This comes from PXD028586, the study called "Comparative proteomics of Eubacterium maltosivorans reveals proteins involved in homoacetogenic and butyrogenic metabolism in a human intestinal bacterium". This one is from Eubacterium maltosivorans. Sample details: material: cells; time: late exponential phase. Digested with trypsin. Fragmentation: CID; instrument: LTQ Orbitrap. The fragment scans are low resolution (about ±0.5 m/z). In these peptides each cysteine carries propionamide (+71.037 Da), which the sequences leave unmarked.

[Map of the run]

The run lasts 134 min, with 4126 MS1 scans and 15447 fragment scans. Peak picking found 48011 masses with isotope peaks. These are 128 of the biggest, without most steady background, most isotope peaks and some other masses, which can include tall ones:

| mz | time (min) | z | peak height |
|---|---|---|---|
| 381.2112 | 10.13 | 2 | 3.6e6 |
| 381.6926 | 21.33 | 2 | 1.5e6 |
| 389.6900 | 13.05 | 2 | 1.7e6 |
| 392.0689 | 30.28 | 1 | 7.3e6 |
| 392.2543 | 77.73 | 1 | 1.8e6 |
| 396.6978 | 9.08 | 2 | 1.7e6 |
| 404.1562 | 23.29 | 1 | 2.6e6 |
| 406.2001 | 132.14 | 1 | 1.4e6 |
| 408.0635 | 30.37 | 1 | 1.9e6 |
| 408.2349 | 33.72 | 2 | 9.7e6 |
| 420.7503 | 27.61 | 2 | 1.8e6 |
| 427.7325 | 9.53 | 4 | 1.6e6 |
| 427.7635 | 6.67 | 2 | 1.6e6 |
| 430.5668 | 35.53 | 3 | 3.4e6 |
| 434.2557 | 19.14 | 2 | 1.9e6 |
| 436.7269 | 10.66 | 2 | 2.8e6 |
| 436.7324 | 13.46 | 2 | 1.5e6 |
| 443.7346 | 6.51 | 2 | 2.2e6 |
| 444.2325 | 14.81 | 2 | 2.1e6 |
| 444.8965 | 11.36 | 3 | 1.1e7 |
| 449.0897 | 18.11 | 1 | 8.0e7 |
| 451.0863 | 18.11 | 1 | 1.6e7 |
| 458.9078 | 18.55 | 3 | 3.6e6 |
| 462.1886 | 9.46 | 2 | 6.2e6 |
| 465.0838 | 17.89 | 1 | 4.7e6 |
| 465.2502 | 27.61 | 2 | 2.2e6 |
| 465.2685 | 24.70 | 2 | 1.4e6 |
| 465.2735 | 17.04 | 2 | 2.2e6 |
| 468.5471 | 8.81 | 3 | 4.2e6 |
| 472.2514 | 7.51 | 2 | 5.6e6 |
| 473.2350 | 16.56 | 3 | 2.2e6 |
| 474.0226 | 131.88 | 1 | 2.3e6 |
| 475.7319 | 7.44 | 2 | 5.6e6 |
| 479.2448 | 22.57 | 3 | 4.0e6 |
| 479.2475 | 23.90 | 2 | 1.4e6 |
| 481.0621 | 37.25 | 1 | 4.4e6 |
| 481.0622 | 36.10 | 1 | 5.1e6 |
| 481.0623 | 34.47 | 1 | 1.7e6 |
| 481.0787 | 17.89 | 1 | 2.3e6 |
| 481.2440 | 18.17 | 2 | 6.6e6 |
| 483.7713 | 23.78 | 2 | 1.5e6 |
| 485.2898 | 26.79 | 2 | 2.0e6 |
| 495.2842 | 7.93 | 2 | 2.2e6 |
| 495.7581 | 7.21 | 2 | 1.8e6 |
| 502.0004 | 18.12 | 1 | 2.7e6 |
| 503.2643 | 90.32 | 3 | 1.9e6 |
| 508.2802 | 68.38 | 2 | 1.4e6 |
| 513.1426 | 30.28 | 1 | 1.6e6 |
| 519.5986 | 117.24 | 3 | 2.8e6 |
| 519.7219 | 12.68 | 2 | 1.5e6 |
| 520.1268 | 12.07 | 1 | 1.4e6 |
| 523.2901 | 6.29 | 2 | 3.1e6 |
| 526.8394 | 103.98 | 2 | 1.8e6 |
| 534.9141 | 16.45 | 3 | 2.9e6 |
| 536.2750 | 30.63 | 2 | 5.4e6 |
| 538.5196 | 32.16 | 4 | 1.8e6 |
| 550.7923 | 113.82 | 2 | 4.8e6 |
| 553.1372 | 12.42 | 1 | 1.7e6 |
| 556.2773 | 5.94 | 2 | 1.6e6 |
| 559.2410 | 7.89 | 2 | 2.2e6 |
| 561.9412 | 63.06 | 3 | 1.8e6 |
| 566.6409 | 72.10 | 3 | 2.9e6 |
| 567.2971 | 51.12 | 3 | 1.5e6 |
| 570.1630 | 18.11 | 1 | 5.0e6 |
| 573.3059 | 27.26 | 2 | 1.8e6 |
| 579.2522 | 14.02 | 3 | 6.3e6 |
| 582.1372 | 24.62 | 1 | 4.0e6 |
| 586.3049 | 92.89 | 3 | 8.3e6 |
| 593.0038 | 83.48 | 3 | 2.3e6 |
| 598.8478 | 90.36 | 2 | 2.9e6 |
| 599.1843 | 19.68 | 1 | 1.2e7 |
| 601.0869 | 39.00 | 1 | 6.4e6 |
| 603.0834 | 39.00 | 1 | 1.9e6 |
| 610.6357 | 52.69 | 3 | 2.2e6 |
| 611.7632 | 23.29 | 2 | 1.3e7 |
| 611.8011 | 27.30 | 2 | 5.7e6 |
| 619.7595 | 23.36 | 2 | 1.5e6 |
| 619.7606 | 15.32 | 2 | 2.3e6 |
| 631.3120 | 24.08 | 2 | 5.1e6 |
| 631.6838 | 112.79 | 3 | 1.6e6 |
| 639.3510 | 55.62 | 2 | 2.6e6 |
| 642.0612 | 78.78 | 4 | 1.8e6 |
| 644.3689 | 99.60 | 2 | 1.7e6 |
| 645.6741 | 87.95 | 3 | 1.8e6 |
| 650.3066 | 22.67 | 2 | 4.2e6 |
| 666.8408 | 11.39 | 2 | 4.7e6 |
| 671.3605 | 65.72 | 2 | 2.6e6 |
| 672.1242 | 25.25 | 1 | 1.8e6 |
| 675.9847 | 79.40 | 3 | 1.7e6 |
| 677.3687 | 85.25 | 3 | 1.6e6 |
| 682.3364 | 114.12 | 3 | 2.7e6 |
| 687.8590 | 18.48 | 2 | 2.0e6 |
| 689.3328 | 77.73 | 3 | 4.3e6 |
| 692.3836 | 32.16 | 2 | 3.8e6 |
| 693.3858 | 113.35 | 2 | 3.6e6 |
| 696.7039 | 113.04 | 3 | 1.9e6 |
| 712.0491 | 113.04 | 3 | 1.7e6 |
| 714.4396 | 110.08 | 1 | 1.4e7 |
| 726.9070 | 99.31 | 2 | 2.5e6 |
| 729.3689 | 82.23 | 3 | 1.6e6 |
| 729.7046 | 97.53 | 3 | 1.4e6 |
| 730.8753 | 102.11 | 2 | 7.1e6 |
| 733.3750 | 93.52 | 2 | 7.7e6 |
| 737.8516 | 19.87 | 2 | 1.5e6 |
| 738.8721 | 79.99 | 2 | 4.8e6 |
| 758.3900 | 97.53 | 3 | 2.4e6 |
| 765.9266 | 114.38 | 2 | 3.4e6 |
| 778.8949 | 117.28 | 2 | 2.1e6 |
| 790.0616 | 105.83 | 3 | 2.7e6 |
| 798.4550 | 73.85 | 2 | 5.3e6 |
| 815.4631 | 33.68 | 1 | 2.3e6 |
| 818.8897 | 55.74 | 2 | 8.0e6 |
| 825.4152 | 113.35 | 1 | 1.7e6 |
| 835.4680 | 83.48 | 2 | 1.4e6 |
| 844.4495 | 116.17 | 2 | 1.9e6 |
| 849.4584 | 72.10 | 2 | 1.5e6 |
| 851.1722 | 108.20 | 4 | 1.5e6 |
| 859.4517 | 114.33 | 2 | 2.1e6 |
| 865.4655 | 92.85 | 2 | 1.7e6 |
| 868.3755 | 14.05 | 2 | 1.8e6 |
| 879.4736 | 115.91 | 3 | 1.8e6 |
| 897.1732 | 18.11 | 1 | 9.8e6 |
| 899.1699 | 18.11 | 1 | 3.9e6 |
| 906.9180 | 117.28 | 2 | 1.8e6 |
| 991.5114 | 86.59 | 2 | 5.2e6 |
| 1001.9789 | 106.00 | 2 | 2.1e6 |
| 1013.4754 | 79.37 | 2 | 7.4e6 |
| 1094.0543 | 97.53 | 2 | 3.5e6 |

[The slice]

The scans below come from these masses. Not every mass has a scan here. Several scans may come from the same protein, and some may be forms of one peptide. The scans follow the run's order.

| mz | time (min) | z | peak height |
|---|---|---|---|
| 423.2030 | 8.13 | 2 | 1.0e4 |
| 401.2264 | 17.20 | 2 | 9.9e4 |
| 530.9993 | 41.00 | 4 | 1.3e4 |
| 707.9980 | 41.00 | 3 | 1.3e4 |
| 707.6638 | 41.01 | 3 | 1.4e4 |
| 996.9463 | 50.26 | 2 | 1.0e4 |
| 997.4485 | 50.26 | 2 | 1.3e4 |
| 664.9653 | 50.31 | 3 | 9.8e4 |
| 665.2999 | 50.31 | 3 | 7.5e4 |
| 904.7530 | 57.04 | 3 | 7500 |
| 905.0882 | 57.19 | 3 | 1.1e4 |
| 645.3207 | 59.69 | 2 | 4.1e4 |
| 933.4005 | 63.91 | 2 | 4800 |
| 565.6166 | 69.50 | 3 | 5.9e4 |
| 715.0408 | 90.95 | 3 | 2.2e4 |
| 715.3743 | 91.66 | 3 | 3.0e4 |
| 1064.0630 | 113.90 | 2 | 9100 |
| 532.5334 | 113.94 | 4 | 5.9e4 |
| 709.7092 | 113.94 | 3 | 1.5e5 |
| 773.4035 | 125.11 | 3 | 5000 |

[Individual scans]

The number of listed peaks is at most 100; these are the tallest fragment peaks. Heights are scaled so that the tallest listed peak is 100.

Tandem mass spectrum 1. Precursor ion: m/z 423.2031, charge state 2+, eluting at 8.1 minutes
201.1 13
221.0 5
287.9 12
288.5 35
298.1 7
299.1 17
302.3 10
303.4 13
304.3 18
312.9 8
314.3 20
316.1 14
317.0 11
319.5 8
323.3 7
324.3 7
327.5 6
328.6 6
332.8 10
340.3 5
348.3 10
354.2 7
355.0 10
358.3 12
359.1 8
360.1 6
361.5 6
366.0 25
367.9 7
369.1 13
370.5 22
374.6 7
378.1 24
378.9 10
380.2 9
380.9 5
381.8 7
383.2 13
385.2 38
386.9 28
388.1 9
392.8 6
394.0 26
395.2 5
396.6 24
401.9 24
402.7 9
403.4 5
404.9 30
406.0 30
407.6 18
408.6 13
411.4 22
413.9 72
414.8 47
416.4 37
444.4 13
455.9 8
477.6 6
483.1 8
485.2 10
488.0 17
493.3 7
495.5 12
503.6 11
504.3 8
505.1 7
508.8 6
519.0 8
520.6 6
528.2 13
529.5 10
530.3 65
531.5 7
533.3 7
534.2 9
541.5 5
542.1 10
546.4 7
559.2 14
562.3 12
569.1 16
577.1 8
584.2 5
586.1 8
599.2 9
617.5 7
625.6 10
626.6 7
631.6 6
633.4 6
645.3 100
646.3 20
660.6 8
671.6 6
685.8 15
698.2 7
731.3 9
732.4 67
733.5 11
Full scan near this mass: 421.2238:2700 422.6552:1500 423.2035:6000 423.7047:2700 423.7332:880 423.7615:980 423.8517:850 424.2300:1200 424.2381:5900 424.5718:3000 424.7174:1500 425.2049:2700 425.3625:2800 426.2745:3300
Peak annotations: {"y2": 304.3, "y4": 530.3, "y5": 645.3, "y6": 732.4, "b2": 201.1, "b3": 316.1, "b3-18": 298.1, "prec-18(2+)": 413.9, "y4+i": 531.5, "y5+i": 646.3, "y6+i": 733.5}
Shortlist: {"ISDPEER": "strong"}
Protein: Thymidylate kinase (tmk, A0A4V1GM66)

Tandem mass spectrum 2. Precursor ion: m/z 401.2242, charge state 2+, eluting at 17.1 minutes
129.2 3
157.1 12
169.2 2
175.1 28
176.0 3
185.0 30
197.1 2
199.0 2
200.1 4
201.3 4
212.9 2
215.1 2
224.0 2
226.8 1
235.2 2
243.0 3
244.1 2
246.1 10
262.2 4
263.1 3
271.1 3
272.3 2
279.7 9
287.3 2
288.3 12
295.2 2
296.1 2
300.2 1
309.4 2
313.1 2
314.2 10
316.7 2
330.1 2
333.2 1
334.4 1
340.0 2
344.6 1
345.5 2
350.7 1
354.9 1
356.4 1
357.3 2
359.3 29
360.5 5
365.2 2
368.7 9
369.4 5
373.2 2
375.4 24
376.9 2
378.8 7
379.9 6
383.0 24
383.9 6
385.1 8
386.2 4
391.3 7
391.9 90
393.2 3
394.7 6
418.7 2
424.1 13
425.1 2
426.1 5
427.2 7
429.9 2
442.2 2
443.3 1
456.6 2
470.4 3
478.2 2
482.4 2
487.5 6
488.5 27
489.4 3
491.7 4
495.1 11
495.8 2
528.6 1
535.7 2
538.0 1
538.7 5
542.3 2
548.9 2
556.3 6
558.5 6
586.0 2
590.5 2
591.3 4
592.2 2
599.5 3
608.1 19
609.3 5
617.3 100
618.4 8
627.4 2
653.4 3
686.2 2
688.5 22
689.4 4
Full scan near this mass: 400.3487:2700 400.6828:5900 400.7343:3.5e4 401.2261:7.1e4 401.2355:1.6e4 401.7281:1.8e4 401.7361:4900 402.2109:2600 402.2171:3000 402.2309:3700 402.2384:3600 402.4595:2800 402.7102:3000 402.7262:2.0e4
Peak annotations: {"y1": 175.1, "y2": 246.1, "y5": 617.3, "y6": 688.5, "b2": 185.0, "b3": 314.2, "b4": 427.2, "b5": 556.3, "b6": 627.4, "b3-18": 296.1, "y1-18 or a2": 157.1, "prec-18(2+)": 391.9, "y5+i": 618.4, "y6+i": 689.4}
Shortlist: {"IAELEAR": "very strong"}
Protein: Uncharacterized protein (CPZ25_005900, A0A2A5T8K4)

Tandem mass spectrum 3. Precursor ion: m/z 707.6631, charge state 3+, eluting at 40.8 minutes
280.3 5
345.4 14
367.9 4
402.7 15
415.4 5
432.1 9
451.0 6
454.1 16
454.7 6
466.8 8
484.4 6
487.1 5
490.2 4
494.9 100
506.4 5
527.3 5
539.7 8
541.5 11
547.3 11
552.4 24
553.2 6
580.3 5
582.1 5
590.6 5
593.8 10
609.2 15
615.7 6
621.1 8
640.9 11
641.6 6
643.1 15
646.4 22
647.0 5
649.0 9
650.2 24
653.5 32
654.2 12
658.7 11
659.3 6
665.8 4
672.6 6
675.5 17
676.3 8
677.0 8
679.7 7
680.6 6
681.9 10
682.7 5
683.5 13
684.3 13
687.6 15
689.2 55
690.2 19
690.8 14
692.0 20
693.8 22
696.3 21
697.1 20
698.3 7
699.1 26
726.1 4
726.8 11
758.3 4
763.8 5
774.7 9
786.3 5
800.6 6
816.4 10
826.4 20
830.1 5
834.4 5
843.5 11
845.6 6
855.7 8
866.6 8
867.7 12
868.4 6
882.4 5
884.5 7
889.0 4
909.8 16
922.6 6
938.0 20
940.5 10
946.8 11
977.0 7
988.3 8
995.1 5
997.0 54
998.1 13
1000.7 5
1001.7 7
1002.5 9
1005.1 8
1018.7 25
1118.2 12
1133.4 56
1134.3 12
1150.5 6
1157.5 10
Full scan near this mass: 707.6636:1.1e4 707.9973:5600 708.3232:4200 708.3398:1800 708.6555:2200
Peak annotations: {"y5": 689.2, "y5(2+)": 345.4, "y6(2+)": 402.7, "y8(2+)": 494.9, "y9(2+)": 552.4, "y11(2+)": 653.5, "y15(2+)": 882.4, "y17(2+)": 997.0, "b7": 816.4, "b10": 1133.4, "b16(2+)": 909.8, "b4-17": 454.1, "b6-17": 684.3, "y5+i": 690.2, "b10+i": 1134.3}
Shortlist: {"KDNLTEDSDDPSDVLCRK": "very strong"}
Protein: Uncharacterized protein (CPZ25_005900, A0A2A5T8K4)

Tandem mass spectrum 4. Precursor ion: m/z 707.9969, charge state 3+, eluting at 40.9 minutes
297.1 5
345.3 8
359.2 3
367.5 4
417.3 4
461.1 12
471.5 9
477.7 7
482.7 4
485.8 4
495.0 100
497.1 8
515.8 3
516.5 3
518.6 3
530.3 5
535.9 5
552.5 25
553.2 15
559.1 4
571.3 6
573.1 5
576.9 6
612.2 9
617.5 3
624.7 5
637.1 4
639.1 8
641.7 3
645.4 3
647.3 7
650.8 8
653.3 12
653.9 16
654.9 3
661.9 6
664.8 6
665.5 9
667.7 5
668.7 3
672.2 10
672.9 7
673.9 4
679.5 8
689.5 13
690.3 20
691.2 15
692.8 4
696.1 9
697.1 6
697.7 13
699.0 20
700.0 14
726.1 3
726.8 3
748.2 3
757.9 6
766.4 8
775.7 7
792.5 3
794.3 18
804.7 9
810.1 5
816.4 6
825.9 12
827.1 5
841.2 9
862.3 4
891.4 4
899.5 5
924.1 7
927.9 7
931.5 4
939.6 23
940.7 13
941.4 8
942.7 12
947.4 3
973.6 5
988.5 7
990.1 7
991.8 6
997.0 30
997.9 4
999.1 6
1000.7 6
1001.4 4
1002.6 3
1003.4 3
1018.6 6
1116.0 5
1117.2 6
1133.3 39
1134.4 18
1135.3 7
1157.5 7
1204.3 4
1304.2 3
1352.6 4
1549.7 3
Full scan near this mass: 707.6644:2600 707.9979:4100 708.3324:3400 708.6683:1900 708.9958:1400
Peak annotations: {"y5": 689.5, "y5(2+)": 345.3, "y6": 804.7, "y7": 891.4, "y8(2+)": 495.0, "y9(2+)": 552.5, "y13": 1549.7, "y14(2+)": 825.9, "y16(2+)": 939.6, "y17(2+)": 997.0, "b4": 471.5, "b7": 816.4, "b9": 1018.6, "b10": 1133.3, "b14(2+) or y13-18(2+)": 766.4, "b10+i": 1134.4}
Shortlist: {"KDNLTEDSDDPSDVLCRK selected as M+1": "very strong"}
Protein: Uncharacterized protein (CPZ25_005900, A0A2A5T8K4)

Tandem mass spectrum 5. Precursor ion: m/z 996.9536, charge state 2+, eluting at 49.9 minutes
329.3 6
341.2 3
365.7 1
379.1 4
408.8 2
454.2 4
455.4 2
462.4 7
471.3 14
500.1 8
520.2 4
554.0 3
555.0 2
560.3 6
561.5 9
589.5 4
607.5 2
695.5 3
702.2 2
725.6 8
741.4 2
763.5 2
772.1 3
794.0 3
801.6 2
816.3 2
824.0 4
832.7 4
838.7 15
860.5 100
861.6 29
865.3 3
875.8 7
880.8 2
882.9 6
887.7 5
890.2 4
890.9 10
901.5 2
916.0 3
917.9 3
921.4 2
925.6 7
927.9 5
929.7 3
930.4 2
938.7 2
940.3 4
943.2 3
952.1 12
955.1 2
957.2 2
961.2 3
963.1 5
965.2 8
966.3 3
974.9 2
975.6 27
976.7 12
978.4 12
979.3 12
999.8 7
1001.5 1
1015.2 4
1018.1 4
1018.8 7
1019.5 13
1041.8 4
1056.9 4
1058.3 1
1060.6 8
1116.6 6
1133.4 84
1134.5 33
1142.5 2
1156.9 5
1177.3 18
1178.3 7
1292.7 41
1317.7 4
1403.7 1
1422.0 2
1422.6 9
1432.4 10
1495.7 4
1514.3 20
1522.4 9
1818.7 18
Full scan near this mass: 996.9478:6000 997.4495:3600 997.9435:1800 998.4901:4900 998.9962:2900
Compared with scan 3, this peptide measures about 128.07 Da lighter. Shared peaks include scan 3's b7 and b10. Moved by the same mass, divided by the ion's charge: scan 3's y5 to 561.5 (y4 here), y11(2+) to 589.5 (y10(2+) here).
Peak annotations: {"y3": 462.4, "y4": 561.5, "y6": 763.5, "y7": 860.5, "y8": 975.6, "y10": 1177.3, "y10(2+)": 589.5, "y11": 1292.7, "y13": 1522.4, "b4": 471.3, "b7": 816.3, "b10": 1133.4, "b12": 1317.7, "b13": 1432.4, "b16": 1818.7, "b3-17": 341.2, "b4-17": 454.2, "b9-17": 1001.5, "b10-17": 1116.6, "y7+i": 861.6, "y8+i": 976.7, "b10+i": 1134.5, "y10+i": 1178.3}
Shortlist: {"KDNLTEDSDDPSDVLCR": "strong"}
Protein: Uncharacterized protein (CPZ25_005900, A0A2A5T8K4)

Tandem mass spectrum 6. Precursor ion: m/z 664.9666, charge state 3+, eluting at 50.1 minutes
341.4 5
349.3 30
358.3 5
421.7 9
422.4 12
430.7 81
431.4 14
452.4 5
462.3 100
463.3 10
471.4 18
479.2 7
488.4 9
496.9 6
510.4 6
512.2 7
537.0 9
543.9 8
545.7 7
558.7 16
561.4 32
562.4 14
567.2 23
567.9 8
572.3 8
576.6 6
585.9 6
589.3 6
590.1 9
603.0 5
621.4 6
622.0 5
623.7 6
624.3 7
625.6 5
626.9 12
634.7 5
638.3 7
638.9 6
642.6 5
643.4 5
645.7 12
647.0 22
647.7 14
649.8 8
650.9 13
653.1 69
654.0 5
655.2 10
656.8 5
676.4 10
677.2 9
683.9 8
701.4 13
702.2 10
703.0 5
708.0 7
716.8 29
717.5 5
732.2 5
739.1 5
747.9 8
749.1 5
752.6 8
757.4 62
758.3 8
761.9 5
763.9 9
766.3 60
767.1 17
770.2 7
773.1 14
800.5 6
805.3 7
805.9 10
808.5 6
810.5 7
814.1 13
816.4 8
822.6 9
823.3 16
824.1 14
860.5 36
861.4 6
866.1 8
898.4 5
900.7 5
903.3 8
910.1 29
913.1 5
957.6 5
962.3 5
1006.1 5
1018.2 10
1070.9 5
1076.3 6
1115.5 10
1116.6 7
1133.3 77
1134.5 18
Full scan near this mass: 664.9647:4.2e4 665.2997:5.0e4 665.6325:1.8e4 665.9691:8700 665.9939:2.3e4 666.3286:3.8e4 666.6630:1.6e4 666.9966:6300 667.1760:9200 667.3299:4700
The same neutral mass as scan 5, at another charge and at about the same time. Recurring here: that scan's b4, b7, b10, y3, y4, y7 and y10(2+).
Peak annotations: {"y2": 349.3, "y3": 462.3, "y4": 561.4, "y5": 676.4, "y7": 860.5, "y7(2+)": 430.7, "y8(2+)": 488.4, "y10(2+)": 589.3, "y11(2+)": 647.0, "y13(2+)": 761.9, "b3": 358.3, "b4": 471.4, "b5": 572.3, "b6": 701.4, "b7": 816.4, "b8": 903.3, "b8(2+)": 452.4, "b10": 1133.3, "b10(2+)": 567.2, "b13(2+)": 716.8, "b14(2+)": 766.3, "b15(2+)": 823.3, "b16(2+)": 910.1, "b10-18": 1115.5, "b14-18(2+)": 757.4, "b15-18(2+)": 814.1, "y3+i": 463.3, "y4+i": 562.4, "y7+i": 861.4, "b10-18+i": 1116.6, "b10+i": 1134.5}
Shortlist: {"KDNLTEDSDDPSDVLCR": "very strong"}
Protein: Uncharacterized protein (CPZ25_005900, A0A2A5T8K4)

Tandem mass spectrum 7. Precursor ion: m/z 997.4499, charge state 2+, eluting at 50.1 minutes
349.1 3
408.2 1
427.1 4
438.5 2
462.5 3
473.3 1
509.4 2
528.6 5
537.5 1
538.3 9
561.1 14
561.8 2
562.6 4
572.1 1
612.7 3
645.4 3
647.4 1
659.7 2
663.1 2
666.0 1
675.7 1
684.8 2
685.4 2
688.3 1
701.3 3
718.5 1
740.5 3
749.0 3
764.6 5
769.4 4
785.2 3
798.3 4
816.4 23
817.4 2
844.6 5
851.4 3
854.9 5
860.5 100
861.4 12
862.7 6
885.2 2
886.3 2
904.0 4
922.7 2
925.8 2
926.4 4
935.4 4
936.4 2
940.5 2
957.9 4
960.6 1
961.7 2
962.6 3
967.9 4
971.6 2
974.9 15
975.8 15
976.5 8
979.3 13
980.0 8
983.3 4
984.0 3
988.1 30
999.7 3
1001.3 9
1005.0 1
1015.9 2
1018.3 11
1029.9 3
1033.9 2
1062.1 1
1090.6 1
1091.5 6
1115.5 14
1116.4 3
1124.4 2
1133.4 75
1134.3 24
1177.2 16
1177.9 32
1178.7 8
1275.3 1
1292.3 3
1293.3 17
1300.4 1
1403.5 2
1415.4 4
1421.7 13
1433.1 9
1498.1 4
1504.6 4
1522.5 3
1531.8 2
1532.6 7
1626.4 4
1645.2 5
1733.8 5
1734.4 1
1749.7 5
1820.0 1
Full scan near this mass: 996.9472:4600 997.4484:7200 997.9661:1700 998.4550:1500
Peak annotations: {"y2": 349.1, "y3": 462.5, "y4": 561.1, "y7": 860.5, "y8": 975.8, "y10": 1177.9, "y12": 1421.7, "b6": 701.3, "b7": 816.4, "b9": 1018.3, "b10": 1133.4, "b14": 1531.8, "y13-18": 1504.6, "b7-18": 798.3, "b9-17": 1001.3, "b10-18": 1115.5, "prec-18(2+)": 988.1, "b7+i": 817.4, "y7+i": 861.4, "b10+i": 1134.3, "y10+i": 1178.7}
Shortlist: {"KDNLTEDSDDPSDVLCR selected as M+1": "very strong"}
Protein: Uncharacterized protein (CPZ25_005900, A0A2A5T8K4)

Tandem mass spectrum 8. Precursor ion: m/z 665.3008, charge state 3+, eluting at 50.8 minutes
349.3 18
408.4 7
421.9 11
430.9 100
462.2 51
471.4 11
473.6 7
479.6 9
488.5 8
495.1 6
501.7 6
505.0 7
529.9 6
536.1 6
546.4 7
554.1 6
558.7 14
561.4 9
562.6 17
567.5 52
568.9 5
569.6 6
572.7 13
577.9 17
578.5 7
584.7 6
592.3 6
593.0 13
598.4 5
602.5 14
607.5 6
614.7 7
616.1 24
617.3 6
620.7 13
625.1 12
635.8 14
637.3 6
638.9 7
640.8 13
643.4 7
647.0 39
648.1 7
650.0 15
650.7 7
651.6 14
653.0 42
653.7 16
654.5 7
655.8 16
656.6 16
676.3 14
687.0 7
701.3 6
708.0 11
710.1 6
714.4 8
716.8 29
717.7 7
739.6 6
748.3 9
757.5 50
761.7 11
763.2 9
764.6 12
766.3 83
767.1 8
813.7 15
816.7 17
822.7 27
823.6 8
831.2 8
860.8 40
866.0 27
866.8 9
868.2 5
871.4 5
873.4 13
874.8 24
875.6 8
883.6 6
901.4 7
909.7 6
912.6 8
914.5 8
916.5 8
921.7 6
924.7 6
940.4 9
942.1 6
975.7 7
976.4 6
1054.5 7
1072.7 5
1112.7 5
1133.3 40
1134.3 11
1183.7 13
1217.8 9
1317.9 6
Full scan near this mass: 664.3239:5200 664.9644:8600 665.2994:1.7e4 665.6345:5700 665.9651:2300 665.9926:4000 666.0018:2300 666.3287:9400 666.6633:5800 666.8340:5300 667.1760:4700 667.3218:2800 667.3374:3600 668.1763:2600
Peak annotations: {"y2": 349.3, "y3": 462.2, "y4": 561.4, "y5": 676.3, "y7": 860.8, "y7(2+)": 430.9, "y8": 975.7, "y8(2+)": 488.5, "y11(2+)": 647.0, "b4": 471.4, "b10(2+)": 567.5, "b11(2+)": 616.1, "b13(2+)": 716.8, "b14(2+)": 766.3, "b13-18(2+)": 708.0, "b14-18(2+)": 757.5}
Shortlist: {"KDNLTEDSDDPSDVLCR selected as M+1": "very strong"}
Protein: Uncharacterized protein (CPZ25_005900, A0A2A5T8K4)

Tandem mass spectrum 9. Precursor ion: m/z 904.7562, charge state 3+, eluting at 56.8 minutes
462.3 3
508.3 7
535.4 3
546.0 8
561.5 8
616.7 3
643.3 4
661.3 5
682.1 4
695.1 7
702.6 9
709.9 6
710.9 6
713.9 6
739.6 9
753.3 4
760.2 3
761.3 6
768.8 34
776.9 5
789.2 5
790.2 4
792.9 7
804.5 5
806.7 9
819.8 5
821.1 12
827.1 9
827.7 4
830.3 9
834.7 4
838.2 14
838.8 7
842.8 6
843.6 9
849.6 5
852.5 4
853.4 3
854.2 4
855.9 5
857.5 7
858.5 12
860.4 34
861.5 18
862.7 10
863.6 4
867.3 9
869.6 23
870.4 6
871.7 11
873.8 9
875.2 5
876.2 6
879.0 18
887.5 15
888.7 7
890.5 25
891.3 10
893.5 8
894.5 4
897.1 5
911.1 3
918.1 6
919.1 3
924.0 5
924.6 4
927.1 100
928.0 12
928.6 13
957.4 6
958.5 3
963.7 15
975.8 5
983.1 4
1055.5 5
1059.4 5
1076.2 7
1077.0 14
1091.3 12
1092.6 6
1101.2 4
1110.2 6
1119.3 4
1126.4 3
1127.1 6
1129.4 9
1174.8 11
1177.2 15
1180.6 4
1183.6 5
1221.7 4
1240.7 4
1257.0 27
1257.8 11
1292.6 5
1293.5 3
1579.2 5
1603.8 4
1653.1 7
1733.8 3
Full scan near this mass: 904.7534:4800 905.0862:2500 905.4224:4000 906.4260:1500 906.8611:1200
Compared with scan 5, the neutral mass is about 719.35 Da heavier. The peaks in common include scan 5's y3, y7 and y11.
Peak annotations: {"y3": 462.3, "y7": 860.4, "y9(2+)": 546.0, "y11": 1292.6, "y21(2+)": 1257.0, "y21(3+)": 838.2, "b8": 963.7, "b13(2+)": 768.8, "b15(2+)": 869.6, "b16(2+)": 927.1, "b7-18": 830.3, "y7+i": 861.5, "y11+i": 1293.5}
Shortlist: {"TVYEARKDNLTEDSDDPSDVLCR": "very strong"}
Protein: Uncharacterized protein (CPZ25_005900, A0A2A5T8K4)

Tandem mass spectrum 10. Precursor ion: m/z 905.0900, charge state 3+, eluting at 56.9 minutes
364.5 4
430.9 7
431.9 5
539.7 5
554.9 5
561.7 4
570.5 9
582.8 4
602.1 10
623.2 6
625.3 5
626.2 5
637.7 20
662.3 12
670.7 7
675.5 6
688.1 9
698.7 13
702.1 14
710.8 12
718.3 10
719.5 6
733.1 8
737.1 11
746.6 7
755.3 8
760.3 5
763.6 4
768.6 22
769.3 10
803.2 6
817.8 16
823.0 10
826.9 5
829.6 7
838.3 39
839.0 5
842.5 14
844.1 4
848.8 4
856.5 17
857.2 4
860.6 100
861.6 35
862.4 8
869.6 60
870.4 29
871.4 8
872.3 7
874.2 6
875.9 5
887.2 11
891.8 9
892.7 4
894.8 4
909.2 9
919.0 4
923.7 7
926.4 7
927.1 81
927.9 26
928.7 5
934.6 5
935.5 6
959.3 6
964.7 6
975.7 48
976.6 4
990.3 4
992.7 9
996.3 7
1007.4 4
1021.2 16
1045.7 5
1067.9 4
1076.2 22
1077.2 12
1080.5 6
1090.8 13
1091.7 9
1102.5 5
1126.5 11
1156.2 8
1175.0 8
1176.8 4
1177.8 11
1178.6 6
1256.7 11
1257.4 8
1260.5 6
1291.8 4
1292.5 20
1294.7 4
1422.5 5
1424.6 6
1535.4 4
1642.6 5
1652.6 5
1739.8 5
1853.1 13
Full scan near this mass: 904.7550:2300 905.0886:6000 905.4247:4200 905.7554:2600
Peak annotations: {"y4": 561.7, "y6": 763.6, "y7": 860.6, "y7(2+)": 430.9, "y9": 1090.8, "y10": 1177.8, "y11": 1292.5, "y21(2+)": 1256.7, "y21(3+)": 838.3, "b3": 364.5, "b7": 848.8, "b11": 1291.8, "b13(2+)": 768.6, "b15(2+)": 869.6, "b16": 1853.1, "b16(2+)": 927.1, "b19(3+)": 718.3, "y6-17": 746.6, "y7-18": 842.5, "b11-18(2+)": 637.7, "b12-18(2+)": 702.1, "y8 or b17(2+)": 975.7, "y7+i": 861.6, "y9+i": 1091.7, "y10+i": 1178.6}
Shortlist: {"TVYEARKDNLTEDSDDPSDVLCR selected as M+1": "very strong"}
Protein: Uncharacterized protein (CPZ25_005900, A0A2A5T8K4)

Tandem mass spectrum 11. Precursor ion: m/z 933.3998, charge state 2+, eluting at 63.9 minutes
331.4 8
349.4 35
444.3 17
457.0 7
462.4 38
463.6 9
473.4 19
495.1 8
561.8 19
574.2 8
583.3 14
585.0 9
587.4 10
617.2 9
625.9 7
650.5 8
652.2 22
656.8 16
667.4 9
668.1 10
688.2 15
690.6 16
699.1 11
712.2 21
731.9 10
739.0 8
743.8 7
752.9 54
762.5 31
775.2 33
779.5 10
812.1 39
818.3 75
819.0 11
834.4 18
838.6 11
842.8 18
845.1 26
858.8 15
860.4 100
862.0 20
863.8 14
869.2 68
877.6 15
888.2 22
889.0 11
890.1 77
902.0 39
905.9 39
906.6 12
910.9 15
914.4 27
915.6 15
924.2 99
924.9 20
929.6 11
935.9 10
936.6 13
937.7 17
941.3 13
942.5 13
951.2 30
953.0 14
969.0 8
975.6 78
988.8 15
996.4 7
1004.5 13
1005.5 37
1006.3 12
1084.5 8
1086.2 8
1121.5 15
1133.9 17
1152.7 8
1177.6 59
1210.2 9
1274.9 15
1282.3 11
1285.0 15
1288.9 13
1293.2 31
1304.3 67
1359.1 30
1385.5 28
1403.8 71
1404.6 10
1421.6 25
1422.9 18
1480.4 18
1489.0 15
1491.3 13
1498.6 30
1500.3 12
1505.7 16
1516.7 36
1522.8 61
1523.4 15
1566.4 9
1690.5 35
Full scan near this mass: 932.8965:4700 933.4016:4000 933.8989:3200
Peak annotations: {"y2": 349.4, "y3": 462.4, "y7": 860.4, "y8": 975.6, "y10": 1177.6, "y12": 1421.6, "y13": 1522.8, "y14(2+)": 818.3, "b4": 444.3, "b6": 688.2, "b7": 775.2, "b9": 1005.5, "b12": 1304.3, "b13": 1403.8, "b14": 1516.7, "y2-18": 331.4, "y13-17": 1505.7, "b10-18": 1084.5, "b13-18": 1385.5, "b14-18": 1498.6, "prec-18(2+)": 924.2, "y3+i": 463.6, "b13+i": 1404.6}
Shortlist: {"DNLTEDSDDPSDVLCR selected as M+1": "very strong"}
Protein: Uncharacterized protein (CPZ25_005900, A0A2A5T8K4)

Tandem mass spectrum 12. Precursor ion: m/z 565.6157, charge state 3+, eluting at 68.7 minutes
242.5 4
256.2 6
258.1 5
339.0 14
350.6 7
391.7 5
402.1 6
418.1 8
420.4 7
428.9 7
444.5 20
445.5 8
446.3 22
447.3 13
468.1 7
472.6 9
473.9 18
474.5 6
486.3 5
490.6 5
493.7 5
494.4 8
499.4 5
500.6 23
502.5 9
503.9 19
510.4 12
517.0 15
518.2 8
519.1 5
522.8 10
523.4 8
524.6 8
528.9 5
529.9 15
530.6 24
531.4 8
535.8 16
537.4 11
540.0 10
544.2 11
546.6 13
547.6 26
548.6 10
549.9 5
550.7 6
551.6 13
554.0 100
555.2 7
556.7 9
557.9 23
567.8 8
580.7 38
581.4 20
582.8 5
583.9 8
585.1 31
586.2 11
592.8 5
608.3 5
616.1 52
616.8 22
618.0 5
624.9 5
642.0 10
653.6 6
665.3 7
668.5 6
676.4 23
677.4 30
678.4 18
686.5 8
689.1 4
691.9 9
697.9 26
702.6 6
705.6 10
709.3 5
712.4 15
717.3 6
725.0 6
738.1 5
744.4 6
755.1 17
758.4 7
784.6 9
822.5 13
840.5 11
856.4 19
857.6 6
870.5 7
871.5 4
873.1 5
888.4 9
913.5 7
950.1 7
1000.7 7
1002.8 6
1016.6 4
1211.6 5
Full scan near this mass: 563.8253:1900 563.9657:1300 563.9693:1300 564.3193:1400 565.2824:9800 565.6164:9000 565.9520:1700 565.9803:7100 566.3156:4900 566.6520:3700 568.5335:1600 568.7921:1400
Peak annotations: none made
Shortlist: no confident match

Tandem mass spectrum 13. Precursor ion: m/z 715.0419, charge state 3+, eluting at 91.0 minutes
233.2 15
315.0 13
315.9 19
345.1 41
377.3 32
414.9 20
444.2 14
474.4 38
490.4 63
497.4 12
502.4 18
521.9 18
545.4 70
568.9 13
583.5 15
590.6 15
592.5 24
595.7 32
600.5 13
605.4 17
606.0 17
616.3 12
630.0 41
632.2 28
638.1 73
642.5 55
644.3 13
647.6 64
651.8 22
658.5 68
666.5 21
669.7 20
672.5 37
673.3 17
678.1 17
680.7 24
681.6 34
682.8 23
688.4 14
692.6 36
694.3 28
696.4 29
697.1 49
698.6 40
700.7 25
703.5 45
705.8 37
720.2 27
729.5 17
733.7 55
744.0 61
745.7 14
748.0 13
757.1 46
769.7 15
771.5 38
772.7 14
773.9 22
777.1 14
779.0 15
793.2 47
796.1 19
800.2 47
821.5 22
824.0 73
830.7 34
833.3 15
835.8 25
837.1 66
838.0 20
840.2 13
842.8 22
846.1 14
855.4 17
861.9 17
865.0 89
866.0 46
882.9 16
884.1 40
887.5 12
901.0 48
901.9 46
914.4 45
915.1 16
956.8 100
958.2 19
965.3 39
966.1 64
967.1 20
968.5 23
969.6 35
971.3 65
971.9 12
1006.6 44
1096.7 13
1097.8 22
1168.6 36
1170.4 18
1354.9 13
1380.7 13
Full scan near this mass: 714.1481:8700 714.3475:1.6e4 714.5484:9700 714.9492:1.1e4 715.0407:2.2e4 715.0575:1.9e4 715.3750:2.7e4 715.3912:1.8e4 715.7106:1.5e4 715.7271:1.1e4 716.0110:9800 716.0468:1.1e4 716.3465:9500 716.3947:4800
Peak annotations: {"y3": 345.1, "y4": 474.4, "y5": 545.4, "y6": 658.5, "y7": 771.5, "y13(2+)": 757.1, "y14(2+)": 821.5, "y15(2+)": 865.0, "y16(2+)": 914.4, "y17(2+)": 971.3, "y18(3+)": 681.6, "b5": 502.4, "b14(2+)": 800.2, "b15(2+)": 835.8, "b16(3+)": 600.5, "b17(2+)": 956.8, "b17(3+)": 638.1}
Shortlist: {"TTIVSEKHEM(+15.99)EALLAELGR": "very strong"}
Protein: Uncharacterized protein (CPZ25_005900, A0A2A5T8K4)

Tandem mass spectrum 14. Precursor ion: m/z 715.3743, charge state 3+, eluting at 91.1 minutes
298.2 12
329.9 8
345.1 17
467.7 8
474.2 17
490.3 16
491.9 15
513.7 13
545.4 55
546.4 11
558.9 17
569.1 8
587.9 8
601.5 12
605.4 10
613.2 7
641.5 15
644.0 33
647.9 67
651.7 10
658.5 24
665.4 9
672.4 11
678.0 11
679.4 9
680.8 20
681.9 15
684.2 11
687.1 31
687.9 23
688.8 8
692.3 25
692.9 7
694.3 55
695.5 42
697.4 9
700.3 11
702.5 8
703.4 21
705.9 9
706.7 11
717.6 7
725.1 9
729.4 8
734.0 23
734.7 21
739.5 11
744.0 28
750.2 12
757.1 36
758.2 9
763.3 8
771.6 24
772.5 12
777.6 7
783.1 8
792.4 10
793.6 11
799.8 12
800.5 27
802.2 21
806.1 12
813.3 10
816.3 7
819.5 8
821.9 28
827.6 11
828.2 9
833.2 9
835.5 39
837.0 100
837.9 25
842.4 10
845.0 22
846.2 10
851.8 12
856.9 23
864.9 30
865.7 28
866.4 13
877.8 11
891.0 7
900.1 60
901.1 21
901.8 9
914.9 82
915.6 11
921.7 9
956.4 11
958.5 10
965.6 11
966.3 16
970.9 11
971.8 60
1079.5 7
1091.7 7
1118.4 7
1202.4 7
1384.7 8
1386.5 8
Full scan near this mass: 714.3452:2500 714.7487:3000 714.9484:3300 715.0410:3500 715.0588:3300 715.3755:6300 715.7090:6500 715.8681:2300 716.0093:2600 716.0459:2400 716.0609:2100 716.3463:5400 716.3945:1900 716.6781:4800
Peak annotations: {"y3": 345.1, "y4": 474.2, "y5": 545.4, "y6": 658.5, "y7": 771.6, "y8": 842.4, "y12": 1384.7, "y12(2+)": 692.9, "y13(2+)": 757.1, "y15(2+)": 864.9, "y16(2+)": 914.9, "y17(3+)": 647.9, "b12(2+)": 687.1, "b15(2+)": 835.5, "b16(2+)": 900.1, "b3-18": 298.2, "b16-18(2+)": 891.0, "y5+i": 546.4, "y7+i": 772.5}
Shortlist: {"TTIVSEKHEM(+15.99)EALLAELGR selected as M+1": "very strong"}
Protein: Uncharacterized protein (CPZ25_005900, A0A2A5T8K4)

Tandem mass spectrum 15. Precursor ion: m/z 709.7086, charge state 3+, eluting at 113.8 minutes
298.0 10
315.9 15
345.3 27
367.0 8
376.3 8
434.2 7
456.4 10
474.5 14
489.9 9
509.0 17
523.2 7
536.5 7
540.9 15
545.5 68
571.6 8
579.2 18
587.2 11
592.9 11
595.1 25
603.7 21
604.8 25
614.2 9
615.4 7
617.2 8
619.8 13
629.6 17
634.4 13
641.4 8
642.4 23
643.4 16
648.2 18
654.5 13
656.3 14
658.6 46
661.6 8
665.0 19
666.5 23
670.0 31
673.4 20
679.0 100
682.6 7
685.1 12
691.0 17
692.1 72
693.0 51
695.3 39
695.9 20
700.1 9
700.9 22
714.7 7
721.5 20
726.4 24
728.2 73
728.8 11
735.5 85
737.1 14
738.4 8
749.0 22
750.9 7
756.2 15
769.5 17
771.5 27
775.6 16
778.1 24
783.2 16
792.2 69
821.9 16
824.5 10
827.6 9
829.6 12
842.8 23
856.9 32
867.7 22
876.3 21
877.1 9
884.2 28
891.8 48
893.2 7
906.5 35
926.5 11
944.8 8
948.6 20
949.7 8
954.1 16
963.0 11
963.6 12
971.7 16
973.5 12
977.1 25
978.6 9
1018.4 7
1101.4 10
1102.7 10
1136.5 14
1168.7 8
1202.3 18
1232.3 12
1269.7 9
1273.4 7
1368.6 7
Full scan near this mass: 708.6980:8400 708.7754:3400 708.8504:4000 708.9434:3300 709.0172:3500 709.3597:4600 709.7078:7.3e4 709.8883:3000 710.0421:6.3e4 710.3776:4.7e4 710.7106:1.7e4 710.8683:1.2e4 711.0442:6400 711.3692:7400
Against scan 13, this peptide measures about 16.00 Da lighter. Shared peaks include scan 13's y3, y4, y5, y6 and y7. Moved by the same mass, divided by the ion's charge: scan 13's b14(2+) to 792.2, b15(2+) to 827.6, b17(2+) to 948.6, y13(2+) to 749.0, y15(2+) to 856.9.
Peak annotations: {"y3": 345.3, "y4": 474.5, "y5": 545.5, "y6": 658.6, "y7": 771.5, "y8": 842.8, "y9": 971.7, "y10": 1102.7, "y12(2+)": 685.1, "y13(2+)": 749.0, "y15(2+)": 856.9, "y16(2+)": 906.5, "b10(2+)": 579.2, "b12(2+)": 679.0, "b13(2+)": 735.5, "b14(2+)": 792.2, "b15(2+)": 827.6, "b17(2+)": 948.6, "b18(2+)": 977.1, "y4-18": 456.4, "y6-17": 641.4, "b12-18(2+)": 670.0}
Shortlist: {"TTIVSEKHEMEALLAELGR": "very strong"}
Protein: Uncharacterized protein (CPZ25_005900, A0A2A5T8K4)

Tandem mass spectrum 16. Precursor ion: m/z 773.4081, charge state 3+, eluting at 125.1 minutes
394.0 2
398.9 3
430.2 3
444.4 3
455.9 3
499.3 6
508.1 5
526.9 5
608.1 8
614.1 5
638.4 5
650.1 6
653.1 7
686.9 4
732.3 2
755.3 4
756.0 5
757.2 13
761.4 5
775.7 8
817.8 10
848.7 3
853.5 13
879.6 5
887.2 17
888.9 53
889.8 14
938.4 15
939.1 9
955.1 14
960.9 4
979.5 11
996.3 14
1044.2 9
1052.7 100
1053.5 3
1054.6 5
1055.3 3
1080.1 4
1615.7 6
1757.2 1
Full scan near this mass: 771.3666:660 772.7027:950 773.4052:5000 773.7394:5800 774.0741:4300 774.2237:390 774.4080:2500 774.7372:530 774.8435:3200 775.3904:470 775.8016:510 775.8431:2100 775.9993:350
Peak annotations: {"y8(2+)": 430.2, "y12(2+)": 638.4, "y16(2+)": 817.8, "y18(2+)": 888.9, "y19(2+)": 938.4, "y21(2+)": 1052.7, "b4": 444.4, "b18(2+)": 887.2, "y13-18(2+)": 686.9, "y18-18(2+)": 879.6}
Shortlist: {"TLNDVAAATADMLGDLAETAKVK": "strong"}
Protein: Uncharacterized protein (CPZ25_005900, A0A2A5T8K4)

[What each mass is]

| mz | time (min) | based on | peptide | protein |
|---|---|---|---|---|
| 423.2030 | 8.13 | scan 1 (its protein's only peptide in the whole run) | ISDPEER | tmk (rests on one peptide) |
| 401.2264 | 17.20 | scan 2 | IAELEAR | Uncharacterized protein (A0A2A5T8K4) |
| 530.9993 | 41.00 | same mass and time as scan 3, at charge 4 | KDNLTEDSDDPSDVLCRK | Uncharacterized protein (A0A2A5T8K4) |
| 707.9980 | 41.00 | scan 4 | KDNLTEDSDDPSDVLCRK selected as M+1 | Uncharacterized protein (A0A2A5T8K4) |
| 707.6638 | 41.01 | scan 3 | KDNLTEDSDDPSDVLCRK | Uncharacterized protein (A0A2A5T8K4) |
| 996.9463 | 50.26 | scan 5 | KDNLTEDSDDPSDVLCR | Uncharacterized protein (A0A2A5T8K4) |
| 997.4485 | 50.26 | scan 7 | KDNLTEDSDDPSDVLCR selected as M+1 | Uncharacterized protein (A0A2A5T8K4) |
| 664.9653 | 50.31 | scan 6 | KDNLTEDSDDPSDVLCR | Uncharacterized protein (A0A2A5T8K4) |
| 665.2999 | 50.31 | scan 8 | KDNLTEDSDDPSDVLCR selected as M+1 | Uncharacterized protein (A0A2A5T8K4) |
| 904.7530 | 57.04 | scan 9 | TVYEARKDNLTEDSDDPSDVLCR | Uncharacterized protein (A0A2A5T8K4) |
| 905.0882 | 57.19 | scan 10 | TVYEARKDNLTEDSDDPSDVLCR selected as M+1 | Uncharacterized protein (A0A2A5T8K4) |
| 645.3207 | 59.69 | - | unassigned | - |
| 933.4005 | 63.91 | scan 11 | DNLTEDSDDPSDVLCR selected as M+1 | Uncharacterized protein (A0A2A5T8K4) |
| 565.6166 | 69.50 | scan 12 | unassigned | - |
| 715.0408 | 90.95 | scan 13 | TTIVSEKHEM(+15.99)EALLAELGR | Uncharacterized protein (A0A2A5T8K4) |
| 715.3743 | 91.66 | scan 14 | TTIVSEKHEM(+15.99)EALLAELGR selected as M+1 | Uncharacterized protein (A0A2A5T8K4) |
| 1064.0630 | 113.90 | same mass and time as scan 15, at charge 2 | TTIVSEKHEMEALLAELGR | Uncharacterized protein (A0A2A5T8K4) |
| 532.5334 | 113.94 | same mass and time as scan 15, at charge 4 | TTIVSEKHEMEALLAELGR | Uncharacterized protein (A0A2A5T8K4) |
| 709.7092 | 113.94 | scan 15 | TTIVSEKHEMEALLAELGR | Uncharacterized protein (A0A2A5T8K4) |
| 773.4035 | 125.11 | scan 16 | TLNDVAAATADMLGDLAETAKVK | Uncharacterized protein (A0A2A5T8K4) |

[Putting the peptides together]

- Scans 2, 3, 4, 5, 6, 7, 8, 9, 10, 11, 13, 14, 15 and 16: 7 peptides of Uncharacterized protein (CPZ25_005900, A0A2A5T8K4). These scans cover residues 10-75 and 83-89 of its 135 residues.